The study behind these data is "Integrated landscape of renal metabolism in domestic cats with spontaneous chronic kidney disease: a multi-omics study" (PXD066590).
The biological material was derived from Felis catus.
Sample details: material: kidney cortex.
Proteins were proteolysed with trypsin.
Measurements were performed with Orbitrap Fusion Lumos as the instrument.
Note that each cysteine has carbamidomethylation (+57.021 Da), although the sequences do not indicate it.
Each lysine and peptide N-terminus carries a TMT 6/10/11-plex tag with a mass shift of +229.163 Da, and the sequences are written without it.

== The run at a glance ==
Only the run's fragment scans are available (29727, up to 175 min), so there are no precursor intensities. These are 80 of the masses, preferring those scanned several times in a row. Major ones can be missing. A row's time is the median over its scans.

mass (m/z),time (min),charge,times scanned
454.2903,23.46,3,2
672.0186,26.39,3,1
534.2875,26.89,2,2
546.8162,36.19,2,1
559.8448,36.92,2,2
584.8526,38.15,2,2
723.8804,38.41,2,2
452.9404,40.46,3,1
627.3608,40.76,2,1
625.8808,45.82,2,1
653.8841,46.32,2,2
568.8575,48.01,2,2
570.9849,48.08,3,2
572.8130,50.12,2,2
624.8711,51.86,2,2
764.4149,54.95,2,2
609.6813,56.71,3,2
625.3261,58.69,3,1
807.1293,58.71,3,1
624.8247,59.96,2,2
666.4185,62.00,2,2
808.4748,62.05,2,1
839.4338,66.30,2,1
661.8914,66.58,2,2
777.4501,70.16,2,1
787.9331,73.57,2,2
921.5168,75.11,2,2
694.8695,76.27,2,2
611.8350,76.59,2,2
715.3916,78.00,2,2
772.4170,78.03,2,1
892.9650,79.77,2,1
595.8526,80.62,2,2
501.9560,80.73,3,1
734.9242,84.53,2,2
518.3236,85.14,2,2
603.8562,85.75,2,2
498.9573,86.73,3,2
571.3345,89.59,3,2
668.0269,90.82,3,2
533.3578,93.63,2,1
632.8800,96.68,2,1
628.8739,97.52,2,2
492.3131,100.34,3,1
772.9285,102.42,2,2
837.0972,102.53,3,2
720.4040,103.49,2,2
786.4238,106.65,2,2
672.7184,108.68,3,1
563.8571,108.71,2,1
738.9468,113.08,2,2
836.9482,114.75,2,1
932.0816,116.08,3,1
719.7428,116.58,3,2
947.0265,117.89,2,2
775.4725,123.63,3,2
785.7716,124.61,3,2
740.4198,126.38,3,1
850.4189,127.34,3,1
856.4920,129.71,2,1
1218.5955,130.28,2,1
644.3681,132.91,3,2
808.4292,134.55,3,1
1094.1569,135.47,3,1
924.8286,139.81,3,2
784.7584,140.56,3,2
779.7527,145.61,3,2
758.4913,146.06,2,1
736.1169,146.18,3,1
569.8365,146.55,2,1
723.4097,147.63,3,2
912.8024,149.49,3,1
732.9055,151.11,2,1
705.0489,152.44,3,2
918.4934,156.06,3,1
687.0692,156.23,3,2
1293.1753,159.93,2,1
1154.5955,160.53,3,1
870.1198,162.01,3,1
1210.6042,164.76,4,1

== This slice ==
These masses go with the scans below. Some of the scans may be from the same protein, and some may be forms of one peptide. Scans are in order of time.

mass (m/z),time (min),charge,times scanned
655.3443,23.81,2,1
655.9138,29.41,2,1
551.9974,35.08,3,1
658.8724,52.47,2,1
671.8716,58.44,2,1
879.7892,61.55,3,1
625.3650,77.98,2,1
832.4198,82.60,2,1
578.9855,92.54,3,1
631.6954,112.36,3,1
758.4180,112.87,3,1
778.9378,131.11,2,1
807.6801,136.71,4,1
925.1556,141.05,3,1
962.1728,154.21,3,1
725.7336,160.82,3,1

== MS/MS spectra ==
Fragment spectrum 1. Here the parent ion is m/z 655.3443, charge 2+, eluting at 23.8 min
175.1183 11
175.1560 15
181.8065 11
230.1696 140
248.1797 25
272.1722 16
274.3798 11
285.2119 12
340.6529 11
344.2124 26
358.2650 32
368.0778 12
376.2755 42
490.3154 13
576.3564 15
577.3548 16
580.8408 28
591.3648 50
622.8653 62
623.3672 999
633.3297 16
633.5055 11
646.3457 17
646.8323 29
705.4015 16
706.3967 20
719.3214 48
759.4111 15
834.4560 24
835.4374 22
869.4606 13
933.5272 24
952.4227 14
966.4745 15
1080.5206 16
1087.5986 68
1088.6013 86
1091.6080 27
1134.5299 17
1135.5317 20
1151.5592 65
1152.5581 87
Ion assignments: 230.1696 = intact tag | 344.2124 = b1 | 358.2650 = y1-H2O | 376.2755 = y1 | 490.3154 = y2 | 591.3648 = y3 | 646.8323 = p-NH3++ | 706.3967 = y4 | 719.3214 = b4 | 835.4374 = y5 | 966.4745 = y6
Peptide call: NMEDTNK (confidence 90%)
Source protein: Sulfotransferase (LOC101091113, A0ABI7XJ22)

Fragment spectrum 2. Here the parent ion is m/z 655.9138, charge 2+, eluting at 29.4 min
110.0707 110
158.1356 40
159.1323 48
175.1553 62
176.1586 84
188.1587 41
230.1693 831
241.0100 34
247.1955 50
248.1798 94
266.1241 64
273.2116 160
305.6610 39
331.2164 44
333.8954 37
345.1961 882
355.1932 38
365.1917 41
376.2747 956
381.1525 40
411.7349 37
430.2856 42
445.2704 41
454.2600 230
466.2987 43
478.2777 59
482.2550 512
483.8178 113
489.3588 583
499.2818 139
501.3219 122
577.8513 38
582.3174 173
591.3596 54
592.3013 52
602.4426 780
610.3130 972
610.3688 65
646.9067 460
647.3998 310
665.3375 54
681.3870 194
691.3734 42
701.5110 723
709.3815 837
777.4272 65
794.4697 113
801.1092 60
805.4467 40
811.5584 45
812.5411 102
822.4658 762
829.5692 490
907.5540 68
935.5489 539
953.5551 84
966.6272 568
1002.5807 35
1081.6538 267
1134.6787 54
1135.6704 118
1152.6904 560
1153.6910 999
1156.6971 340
Ion assignments: 110.0707 = imm H | 230.1693 = intact tag | 266.1241 = internal HQ | 345.1961 = b1 | 355.1932 = b4++ | 365.1917 = internal HQV | 376.2747 = y1 | 411.7349 = b5++ | 454.2600 = a2 | 478.2777 = internal HQVL | 482.2550 = b2 | 483.8178 = y6++ | 489.3588 = y2 | 582.3174 = a3 | 592.3013 = b3-H2O | 602.4426 = y3 | 610.3130 = b3 | 646.9067 = p-H2O++ | 647.3998 = p-NH3++ | 681.3870 = a4 | 691.3734 = b4-H2O | 701.5110 = y4 | 709.3815 = b4 | 794.4697 = a5 | 805.4467 = b5-NH3 | 812.5411 = y5-NH3 | 822.4658 = b5 | 829.5692 = y5 | 907.5540 = a6 | 935.5489 = b6 | 966.6272 = y6
Peptide call: DHQVLIK (confidence 99%)
Source protein: Enoyl reductase (ER) domain-containing protein (CRYZ, A0ABI7XTE9)

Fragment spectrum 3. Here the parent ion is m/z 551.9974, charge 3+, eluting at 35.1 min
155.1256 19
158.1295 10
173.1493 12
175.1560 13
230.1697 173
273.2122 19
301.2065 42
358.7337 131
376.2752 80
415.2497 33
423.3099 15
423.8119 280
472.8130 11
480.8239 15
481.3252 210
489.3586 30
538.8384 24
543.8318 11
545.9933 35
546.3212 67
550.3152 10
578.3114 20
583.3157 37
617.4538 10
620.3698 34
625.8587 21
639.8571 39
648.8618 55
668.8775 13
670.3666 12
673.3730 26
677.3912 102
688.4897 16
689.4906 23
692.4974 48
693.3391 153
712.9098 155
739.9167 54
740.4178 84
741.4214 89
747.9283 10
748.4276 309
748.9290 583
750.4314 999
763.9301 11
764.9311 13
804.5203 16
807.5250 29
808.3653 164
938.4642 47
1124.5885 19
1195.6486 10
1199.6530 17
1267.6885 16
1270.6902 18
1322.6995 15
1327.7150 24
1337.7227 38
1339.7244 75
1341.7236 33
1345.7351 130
Ion assignments: 230.1697 = intact tag | 273.2122 = a1 | 301.2065 = b1 | 376.2752 = y1 | 415.2497 = b2 | 423.8119 = y3++ | 472.8130 = y4-NH3++ | 481.3252 = y4++ | 489.3586 = y2 | 538.8384 = y5++ | 545.9933 = p-H2O+++ | 546.3212 = p-NH3+++ | 550.3152 = a3 | 578.3114 = b3 | 583.3157 = b6++ | 620.3698 = y6++ | 639.8571 = b7++ | 668.8775 = y7-NH3++ | 677.3912 = y7++ | 693.3391 = b4 | 808.3653 = b5
Peptide call: ANYDDKLK (confidence 99%)
Source protein: Sulfotransferase (LOC101091113, A0ABI7XJ22)

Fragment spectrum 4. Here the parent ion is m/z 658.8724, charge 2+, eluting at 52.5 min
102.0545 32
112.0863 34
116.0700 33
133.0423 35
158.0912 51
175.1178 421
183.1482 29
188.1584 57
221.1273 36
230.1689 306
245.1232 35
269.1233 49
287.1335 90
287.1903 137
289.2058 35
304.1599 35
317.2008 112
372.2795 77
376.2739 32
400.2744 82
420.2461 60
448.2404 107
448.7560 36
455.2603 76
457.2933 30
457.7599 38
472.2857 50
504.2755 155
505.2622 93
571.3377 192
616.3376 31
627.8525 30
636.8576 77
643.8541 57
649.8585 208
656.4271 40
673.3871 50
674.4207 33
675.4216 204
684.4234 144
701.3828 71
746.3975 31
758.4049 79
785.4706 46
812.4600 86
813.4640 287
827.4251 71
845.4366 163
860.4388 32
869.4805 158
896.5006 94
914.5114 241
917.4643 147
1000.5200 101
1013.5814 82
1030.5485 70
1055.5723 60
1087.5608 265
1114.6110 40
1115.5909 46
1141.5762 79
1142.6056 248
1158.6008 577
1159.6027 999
Ion assignments: 102.0545 = imm E | 112.0863 = imm R-NH3 | 158.0912 = y1-NH3 | 175.1178 = y1 | 230.1689 = intact tag | 287.1335 = y2-NH3 | 287.1903 = b1 | 304.1599 = y2 | 372.2795 = a2 | 400.2744 = b2 | 457.2933 = b3 | 504.2755 = y4 | 571.3377 = b4 | 649.8585 = p-H2O++ | 656.4271 = a5 | 684.4234 = b5 | 746.3975 = y6 | 785.4706 = a6 | 813.4640 = b6 | 860.4388 = y7 | 896.5006 = b7-H2O | 914.5114 = b7 | 917.4643 = y8 | 1013.5814 = b8 | 1030.5485 = y9
Peptide call: GIGNLETVER (confidence 99%)
Source protein: Sulfotransferase (LOC101091113, A0ABI7XJ22)

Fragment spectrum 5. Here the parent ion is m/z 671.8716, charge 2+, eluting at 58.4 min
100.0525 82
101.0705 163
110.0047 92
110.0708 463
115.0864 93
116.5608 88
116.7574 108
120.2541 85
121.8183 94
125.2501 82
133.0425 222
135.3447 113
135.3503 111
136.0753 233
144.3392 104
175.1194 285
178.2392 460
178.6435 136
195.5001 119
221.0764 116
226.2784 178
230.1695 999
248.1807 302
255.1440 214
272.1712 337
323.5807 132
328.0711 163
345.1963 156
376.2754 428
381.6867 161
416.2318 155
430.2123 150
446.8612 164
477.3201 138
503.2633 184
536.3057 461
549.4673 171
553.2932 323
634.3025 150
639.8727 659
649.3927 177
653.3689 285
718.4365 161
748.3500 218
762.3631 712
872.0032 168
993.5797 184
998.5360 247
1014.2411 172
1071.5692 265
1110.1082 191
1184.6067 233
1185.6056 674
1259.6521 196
Ion assignments: 101.0705 = imm Q | 175.1194 = y1 | 230.1695 = intact tag | 255.1440 = y2-NH3 | 272.1712 = y2 | 345.1963 = b1 | 416.2318 = b2 | 503.2633 = b3 | 634.3025 = b4 | 762.3631 = b5 | 998.5360 = y9 | 1071.5692 = b8
Peptide call: DASMQPLVPR (confidence 99%)
Source protein: KIAA1210 (PCLO, A0ABI7VVA1)

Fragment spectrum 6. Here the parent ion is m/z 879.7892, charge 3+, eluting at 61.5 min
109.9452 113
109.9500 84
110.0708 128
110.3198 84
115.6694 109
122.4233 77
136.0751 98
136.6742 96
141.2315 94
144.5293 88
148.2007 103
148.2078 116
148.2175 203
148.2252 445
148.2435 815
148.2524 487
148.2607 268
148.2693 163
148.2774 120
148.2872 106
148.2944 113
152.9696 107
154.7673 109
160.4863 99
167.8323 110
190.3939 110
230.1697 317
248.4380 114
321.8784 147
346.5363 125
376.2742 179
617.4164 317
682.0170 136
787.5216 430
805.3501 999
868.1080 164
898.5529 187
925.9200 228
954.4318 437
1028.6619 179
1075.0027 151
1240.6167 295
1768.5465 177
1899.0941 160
Ion assignments: 230.1697 = intact tag | 376.2742 = y1 | 617.4164 = y3 | 787.5216 = y5 | 805.3501 = b12++ | 898.5529 = y6-NH3 | 925.9200 = b14++ | 954.4318 = b15++ | 1028.6619 = y7 | 1075.0027 = b17++
Peptide call: TQSEREEACSSDLQGIQLK (confidence 90%)
Source protein: KIAA1210 (PCLO, A0ABI7VVA1)

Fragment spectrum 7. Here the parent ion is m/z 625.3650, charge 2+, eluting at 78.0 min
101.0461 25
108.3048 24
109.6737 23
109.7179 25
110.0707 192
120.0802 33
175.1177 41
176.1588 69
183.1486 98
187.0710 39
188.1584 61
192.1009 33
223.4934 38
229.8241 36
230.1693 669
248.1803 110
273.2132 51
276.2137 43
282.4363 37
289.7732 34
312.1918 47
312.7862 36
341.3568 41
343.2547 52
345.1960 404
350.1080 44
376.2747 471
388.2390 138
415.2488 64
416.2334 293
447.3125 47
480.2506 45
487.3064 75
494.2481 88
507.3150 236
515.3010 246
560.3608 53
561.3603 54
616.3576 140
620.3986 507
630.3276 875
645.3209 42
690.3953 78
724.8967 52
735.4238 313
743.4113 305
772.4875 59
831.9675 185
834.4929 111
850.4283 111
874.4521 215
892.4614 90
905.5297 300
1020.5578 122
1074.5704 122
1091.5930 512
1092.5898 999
Ion assignments: 230.1693 = intact tag | 345.1960 = b1 | 376.2747 = y1 | 388.2390 = a2 | 416.2334 = b2 | 487.3064 = a3 | 507.3150 = y2 | 515.3010 = b3 | 616.3576 = p-H2O++ | 620.3986 = y3 | 630.3276 = b4 | 735.4238 = y4 | 743.4113 = b5 | 834.4929 = y5 | 874.4521 = b6 | 905.5297 = y6
Peptide call: DAVDLMK (confidence 99%)
Source protein: AB hydrolase-1 domain-containing protein (BPHL, A0ABI7ZMW6)

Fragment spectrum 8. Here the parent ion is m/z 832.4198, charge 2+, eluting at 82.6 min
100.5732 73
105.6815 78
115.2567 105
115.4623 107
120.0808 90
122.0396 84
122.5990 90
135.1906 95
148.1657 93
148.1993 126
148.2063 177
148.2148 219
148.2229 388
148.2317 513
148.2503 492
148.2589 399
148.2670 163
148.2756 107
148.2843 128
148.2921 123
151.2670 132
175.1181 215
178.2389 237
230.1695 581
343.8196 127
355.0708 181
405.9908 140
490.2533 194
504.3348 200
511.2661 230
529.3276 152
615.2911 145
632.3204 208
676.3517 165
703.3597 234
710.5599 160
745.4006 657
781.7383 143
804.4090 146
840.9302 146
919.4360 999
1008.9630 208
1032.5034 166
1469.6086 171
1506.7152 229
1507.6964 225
Ion assignments: 175.1181 = y1 | 230.1695 = intact tag | 490.2533 = b2 | 615.2911 = y5-NH3 | 632.3204 = y5 | 676.3517 = b4 | 745.4006 = y6 | 804.4090 = b5 | 919.4360 = b6
Peptide call: MESVQDIPTVCR (confidence 99%)
Source protein: KIAA1210 (PCLO, A0ABI7VVA1)

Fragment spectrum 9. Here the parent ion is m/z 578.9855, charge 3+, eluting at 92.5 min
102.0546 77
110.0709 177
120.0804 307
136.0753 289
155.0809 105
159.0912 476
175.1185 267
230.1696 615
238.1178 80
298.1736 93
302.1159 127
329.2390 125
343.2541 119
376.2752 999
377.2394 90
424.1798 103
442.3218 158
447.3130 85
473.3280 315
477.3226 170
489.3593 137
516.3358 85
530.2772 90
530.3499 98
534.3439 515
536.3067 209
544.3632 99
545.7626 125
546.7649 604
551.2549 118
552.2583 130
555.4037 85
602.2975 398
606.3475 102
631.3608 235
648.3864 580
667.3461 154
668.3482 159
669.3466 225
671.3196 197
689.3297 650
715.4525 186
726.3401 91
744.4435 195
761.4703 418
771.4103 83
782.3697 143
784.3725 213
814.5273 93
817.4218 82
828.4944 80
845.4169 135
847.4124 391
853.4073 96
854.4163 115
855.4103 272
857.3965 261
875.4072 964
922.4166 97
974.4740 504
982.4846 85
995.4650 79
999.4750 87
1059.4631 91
Ion assignments: 102.0546 = imm E | 159.0912 = imm W | 230.1696 = intact tag | 376.2752 = y1 | 477.3226 = y2 | 516.3358 = y3-H2O | 534.3439 = y3 | 602.2975 = b4 | 631.3608 = y4-NH3 | 648.3864 = y4 | 671.3196 = b5-H2O | 689.3297 = b5 | 744.4435 = y5-NH3 | 761.4703 = y5 | 847.4124 = a6 | 857.3965 = b6-H2O | 875.4072 = b6 | 974.4740 = b7
Peptide call: AEGDSWVLNGTK (confidence 99%)
Source protein: short-chain acyl-CoA dehydrogenase (ACADS, A0ABI7YVR7)

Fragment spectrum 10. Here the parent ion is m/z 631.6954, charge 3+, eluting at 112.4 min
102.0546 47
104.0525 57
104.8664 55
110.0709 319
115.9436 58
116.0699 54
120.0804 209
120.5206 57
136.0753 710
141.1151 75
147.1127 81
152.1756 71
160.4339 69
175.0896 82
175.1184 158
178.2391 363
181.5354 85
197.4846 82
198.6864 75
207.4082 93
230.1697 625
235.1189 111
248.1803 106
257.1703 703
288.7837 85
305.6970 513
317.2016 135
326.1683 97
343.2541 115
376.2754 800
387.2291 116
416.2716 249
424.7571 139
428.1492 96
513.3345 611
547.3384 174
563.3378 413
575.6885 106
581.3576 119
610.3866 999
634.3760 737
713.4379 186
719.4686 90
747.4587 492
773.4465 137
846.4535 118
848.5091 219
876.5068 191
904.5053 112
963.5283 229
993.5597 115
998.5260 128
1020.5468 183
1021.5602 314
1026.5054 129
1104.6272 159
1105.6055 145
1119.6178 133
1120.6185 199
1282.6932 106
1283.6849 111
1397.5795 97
Ion assignments: 110.0709 = imm H | 120.0804 = imm F | 136.0753 = imm Y | 230.1697 = intact tag | 235.1189 = internal PH | 257.1703 = y2++ | 305.6970 = y3++ | 317.2016 = b1 | 376.2754 = y1 | 387.2291 = y4++ | 416.2716 = b2 | 513.3345 = y2 | 563.3378 = b3 | 610.3866 = y3 | 634.3760 = b4 | 719.4686 = a5 | 747.4587 = b5 | 773.4465 = y4 | 848.5091 = b6 | 963.5283 = b7 | 1020.5468 = b8 | 1119.6178 = b9 | 1120.6185 = b9 iso1 | 1282.6932 = b10
Peptide call: SVFALTN[+0.9840]GVYPHK picked at isotope +1 (confidence 90%)
Source protein: 60S ribosomal protein L6 (A0ABI7Y2M1)

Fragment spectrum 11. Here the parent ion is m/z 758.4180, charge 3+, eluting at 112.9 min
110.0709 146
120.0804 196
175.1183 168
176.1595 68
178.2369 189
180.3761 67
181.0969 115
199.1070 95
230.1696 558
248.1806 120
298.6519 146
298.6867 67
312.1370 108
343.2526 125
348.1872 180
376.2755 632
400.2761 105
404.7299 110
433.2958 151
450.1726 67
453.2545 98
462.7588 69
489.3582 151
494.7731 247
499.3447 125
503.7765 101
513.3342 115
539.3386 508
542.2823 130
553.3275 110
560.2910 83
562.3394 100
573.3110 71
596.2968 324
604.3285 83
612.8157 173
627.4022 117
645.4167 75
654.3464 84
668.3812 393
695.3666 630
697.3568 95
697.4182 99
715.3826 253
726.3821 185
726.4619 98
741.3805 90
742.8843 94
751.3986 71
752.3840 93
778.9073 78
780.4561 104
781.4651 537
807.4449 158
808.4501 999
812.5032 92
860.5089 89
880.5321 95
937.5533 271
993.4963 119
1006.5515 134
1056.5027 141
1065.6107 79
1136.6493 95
Ion assignments: 110.0709 = imm H | 181.0969 = internal PT-H2O | 199.1070 = internal PT | 230.1696 = intact tag | 298.6519 = b3++ | 348.1872 = b4++ | 376.2755 = y1 | 404.7299 = b5++ | 453.2545 = b6++ | 494.7731 = b7-H2O++ | 503.7765 = b7++ | 539.3386 = y2 | 560.2910 = b8-H2O++ | 596.2968 = b3 | 668.3812 = y3 | 695.3666 = b4 | 697.3568 = b11++ | 780.4561 = a5 | 781.4651 = y4 | 808.4501 = b5 | 880.5321 = y5 | 937.5533 = y6 | 1006.5515 = b7 | 1065.6107 = y7 | 1136.6493 = y8
Peptide call: HNDVIPTMAQGVIEYK (confidence 99%)
Source protein: Protein-serine/threonine kinase (PDK1, A0ABI7ZVM6)

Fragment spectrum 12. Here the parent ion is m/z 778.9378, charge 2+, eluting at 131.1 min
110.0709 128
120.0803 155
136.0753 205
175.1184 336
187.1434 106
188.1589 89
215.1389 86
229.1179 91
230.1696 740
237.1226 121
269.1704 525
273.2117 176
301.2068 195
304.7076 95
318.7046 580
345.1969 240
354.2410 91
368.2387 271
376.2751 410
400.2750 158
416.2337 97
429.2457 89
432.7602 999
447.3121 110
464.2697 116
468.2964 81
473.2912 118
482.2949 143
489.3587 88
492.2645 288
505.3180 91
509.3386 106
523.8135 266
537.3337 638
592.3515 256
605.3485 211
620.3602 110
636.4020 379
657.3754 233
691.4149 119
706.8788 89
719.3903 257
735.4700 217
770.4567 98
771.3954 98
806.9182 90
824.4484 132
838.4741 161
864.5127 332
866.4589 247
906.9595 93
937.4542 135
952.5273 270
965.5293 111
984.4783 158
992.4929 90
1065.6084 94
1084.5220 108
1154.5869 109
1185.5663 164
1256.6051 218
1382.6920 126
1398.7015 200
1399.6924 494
Ion assignments: 120.0803 = imm F | 230.1696 = intact tag | 345.1969 = b1 | 376.2751 = y1 | 464.2697 = a2 | 492.2645 = b2 | 505.3180 = y2 | 592.3515 = y3 | 605.3485 = b3 | 691.4149 = y4 | 719.3903 = b4 | 866.4589 = b5 | 952.5273 = y6 | 965.5293 = b6 | 1065.6084 = y7
Peptide call: DFINFVSEK (confidence 99%)
Source protein: Thioredoxin domain-containing protein (TMX1, A0ABI7WIG3)

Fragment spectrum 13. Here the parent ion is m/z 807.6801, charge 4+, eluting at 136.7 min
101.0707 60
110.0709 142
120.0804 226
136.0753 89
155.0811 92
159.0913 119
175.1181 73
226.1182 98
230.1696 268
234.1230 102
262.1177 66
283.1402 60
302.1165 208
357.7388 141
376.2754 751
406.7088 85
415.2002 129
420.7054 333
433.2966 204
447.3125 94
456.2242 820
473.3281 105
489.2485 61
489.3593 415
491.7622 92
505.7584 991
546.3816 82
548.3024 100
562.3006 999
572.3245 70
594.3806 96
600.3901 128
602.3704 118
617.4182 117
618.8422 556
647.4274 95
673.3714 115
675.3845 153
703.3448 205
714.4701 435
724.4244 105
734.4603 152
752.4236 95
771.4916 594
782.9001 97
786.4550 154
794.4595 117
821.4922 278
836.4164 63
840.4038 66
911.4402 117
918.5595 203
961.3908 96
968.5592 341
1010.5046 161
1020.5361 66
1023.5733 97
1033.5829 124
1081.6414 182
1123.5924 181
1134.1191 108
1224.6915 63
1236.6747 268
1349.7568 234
Ion assignments: 101.0707 = imm Q | 110.0709 = imm H | 120.0804 = imm F | 155.0811 = internal PG | 226.1182 = internal PQ | 230.1696 = intact tag | 283.1402 = internal GPQ | 302.1165 = internal PGM[+15.9949] | 357.7388 = y4++ | 376.2754 = y1 | 415.2002 = internal LPGM[+15.9949] | 420.7054 = b6++ | 456.2242 = b7++ | 489.3593 = y2 | 505.7584 = b8++ | 562.3006 = b9++ | 600.3901 = y3-NH3 | 617.4182 = y3 | 618.8422 = b10++ | 675.3845 = b11++ | 703.3448 = b5 | 714.4701 = y4 | 752.4236 = b13++ | 771.4916 = y5 | 840.4038 = b6 | 911.4402 = b7 | 918.5595 = y6 | 1010.5046 = b8 | 1033.5829 = y7 | 1123.5924 = b9 | 1236.6747 = b10 | 1349.7568 = b11
Peptide call: TGEGEHAVLLLPGM[+15.9949]LGSGETDFGPQIK (confidence 99%)
Source protein: AB hydrolase-1 domain-containing protein (BPHL, A0ABI7ZMW6)

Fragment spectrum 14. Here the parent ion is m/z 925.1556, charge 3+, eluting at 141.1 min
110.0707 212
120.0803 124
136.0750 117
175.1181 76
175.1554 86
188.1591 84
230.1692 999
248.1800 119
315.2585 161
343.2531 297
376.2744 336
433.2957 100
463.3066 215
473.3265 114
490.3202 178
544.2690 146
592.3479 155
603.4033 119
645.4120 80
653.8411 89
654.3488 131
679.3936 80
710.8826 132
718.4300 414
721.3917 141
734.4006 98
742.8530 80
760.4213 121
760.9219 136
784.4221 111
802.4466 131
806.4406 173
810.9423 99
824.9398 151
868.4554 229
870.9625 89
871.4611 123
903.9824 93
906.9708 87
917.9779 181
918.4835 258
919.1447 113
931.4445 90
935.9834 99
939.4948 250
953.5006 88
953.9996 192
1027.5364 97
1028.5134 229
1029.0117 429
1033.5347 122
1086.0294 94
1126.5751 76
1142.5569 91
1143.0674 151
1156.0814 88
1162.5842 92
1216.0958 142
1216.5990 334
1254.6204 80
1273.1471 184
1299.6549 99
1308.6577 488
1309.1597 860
Ion assignments: 120.0803 = imm F | 230.1692 = intact tag | 315.2585 = a1 | 343.2531 = b1 | 376.2744 = y1 | 463.3066 = y2 | 490.3202 = b2 | 592.3479 = y3 | 603.4033 = b3 | 718.4300 = b4 | 721.3917 = y4 | 760.4213 = b9++ | 760.9219 = b9++ iso1 | 806.4406 = y9++ | 824.9398 = b10++ | 868.4554 = y5 | 870.9625 = y10++ | 871.4611 = y10++ iso1 | 917.9779 = b11++ | 918.4835 = b11++ iso1 | 919.1447 = p-H2O+++ | 939.4948 = y6 | 953.5006 = b12++ | 953.9996 = b12++ iso1 | 1028.5134 = y13++ | 1029.0117 = y13++ iso1 | 1033.5347 = b7 | 1086.0294 = y14++ | 1142.5569 = y15++ | 1143.0674 = y15++ iso1 | 1156.0814 = b15++ | 1162.5842 = b8 | 1216.0958 = y16++ | 1216.5990 = y16++ iso1 | 1254.6204 = y8
Peptide call: LFLDGEEEKEWAFEESK (confidence 99%)
Source protein: L-aminoadipate-semialdehyde dehydrogenase-phosphopantetheinyl transferase (AASDHPPT, A0ABI7XSC1)

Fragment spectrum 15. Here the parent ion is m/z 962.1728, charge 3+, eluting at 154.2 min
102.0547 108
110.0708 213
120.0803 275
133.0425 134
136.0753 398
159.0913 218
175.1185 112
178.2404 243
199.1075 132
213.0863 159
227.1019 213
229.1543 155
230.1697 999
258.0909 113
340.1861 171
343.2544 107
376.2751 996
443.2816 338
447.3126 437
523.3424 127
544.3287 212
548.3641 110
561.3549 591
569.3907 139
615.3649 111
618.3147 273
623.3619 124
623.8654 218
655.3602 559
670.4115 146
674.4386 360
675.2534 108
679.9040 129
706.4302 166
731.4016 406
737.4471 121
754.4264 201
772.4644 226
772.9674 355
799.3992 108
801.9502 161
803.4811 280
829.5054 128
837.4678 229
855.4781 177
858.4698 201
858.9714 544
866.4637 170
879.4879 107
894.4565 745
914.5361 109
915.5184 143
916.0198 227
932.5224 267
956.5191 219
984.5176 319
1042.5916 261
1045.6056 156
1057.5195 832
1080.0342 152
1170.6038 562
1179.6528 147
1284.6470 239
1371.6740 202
Ion assignments: 102.0547 = imm E | 133.0425 = imm C(cam) | 136.0753 = imm Y | 199.1075 = internal PE-CO | 227.1019 = internal PE | 230.1697 = intact tag | 340.1861 = internal PEL | 343.2544 = b1 | 376.2751 = y1 | 447.3126 = y2 | 544.3287 = y3-NH3 | 561.3549 = y3 | 618.3147 = b3 | 674.4386 = y4 | 731.4016 = b4 | 803.4811 = y5 | 866.4637 = a5 | 894.4565 = b5 | 932.5224 = y6 | 1045.6056 = y7 | 1057.5195 = b6 | 1170.6038 = b7 | 1284.6470 = b8 | 1371.6740 = b9
Peptide call: LCDLYYINSPELELEELNAK (confidence 99%)
Source protein: Protein-serine/threonine kinase (PDK1, A0ABI7ZVM6)

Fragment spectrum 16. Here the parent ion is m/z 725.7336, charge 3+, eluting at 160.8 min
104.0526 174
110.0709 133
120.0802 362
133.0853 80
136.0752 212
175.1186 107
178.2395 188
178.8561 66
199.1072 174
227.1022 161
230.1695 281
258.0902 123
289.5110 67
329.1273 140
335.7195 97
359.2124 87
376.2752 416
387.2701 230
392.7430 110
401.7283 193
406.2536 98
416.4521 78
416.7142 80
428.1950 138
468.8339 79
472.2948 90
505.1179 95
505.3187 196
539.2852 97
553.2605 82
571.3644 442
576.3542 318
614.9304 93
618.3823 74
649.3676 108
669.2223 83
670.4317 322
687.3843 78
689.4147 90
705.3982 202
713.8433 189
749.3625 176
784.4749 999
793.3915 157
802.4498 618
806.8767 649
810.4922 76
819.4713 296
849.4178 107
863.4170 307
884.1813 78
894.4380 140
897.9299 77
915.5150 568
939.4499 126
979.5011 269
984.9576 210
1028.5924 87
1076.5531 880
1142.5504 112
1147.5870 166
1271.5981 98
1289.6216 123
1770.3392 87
Ion assignments: 104.0526 = imm M | 120.0802 = imm F | 175.1186 = y1 | 230.1695 = intact tag | 258.0902 = internal PC | 329.1273 = internal APC | 387.2701 = y3 | 401.7283 = y7-NH3++ | 428.1950 = internal PCAV | 472.2948 = b2 | 571.3644 = b3 | 649.3676 = y5 | 670.4317 = b4 | 784.4749 = b5 | 802.4498 = y7-NH3 | 819.4713 = y7 | 915.5150 = b6 | 979.5011 = y8 | 1028.5924 = b7 | 1076.5531 = y9 | 1147.5870 = y10
Peptide call: IEVVNMLAPCAVFDIVR (confidence 99%)
Source protein: Erlin (ERLIN2, A0ABI7YK97)

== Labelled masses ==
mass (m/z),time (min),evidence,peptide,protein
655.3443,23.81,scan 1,NMEDTNK,Sulfotransferase (A0ABI7XJ22)
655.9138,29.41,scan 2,DHQVLIK,CRYZ
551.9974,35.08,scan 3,ANYDDKLK,Sulfotransferase (A0ABI7XJ22)
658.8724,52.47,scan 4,GIGNLETVER,Sulfotransferase (A0ABI7XJ22)
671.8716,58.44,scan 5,DASMQPLVPR,PCLO
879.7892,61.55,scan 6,TQSEREEACSSDLQGIQLK,PCLO
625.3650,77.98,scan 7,DAVDLMK,BPHL
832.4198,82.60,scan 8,MESVQDIPTVCR,PCLO
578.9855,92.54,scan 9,AEGDSWVLNGTK,ACADS
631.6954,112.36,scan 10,SVFALTN[+0.9840]GVYPHK picked at isotope +1,60S ribosomal protein L6 (A0ABI7Y2M1)
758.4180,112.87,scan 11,HNDVIPTMAQGVIEYK,PDK1
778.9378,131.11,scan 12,DFINFVSEK,TMX1
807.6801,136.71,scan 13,TGEGEHAVLLLPGM[+15.9949]LGSGETDFGPQIK,BPHL
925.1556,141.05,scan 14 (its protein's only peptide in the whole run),LFLDGEEEKEWAFEESK,AASDHPPT (rests on one peptide)
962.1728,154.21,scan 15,LCDLYYINSPELELEELNAK,PDK1
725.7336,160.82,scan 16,IEVVNMLAPCAVFDIVR,ERLIN2

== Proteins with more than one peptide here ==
- Scans 1, 3 and 4: 3 peptides of Sulfotransferase (LOC101091113, A0ABI7XJ22). These scans cover residues 17-23, 84-93 and 247-254 of its 308 residues.
- Scans 5, 6 and 8: 3 peptides of KIAA1210 (PCLO, A0ABI7VVA1). These scans cover residues 427-457 and 839-848 of its 1596 residues.
- Scans 7 and 13: 2 peptides of AB hydrolase-1 domain-containing protein (BPHL, A0ABI7ZMW6). These scans cover residues 56-82 and 120-126 of its 291 residues.
- Scans 11 and 15: 2 peptides of Protein-serine/threonine kinase (PDK1, A0ABI7ZVM6). These scans cover residues 151-166 and 241-260 of its 438 residues.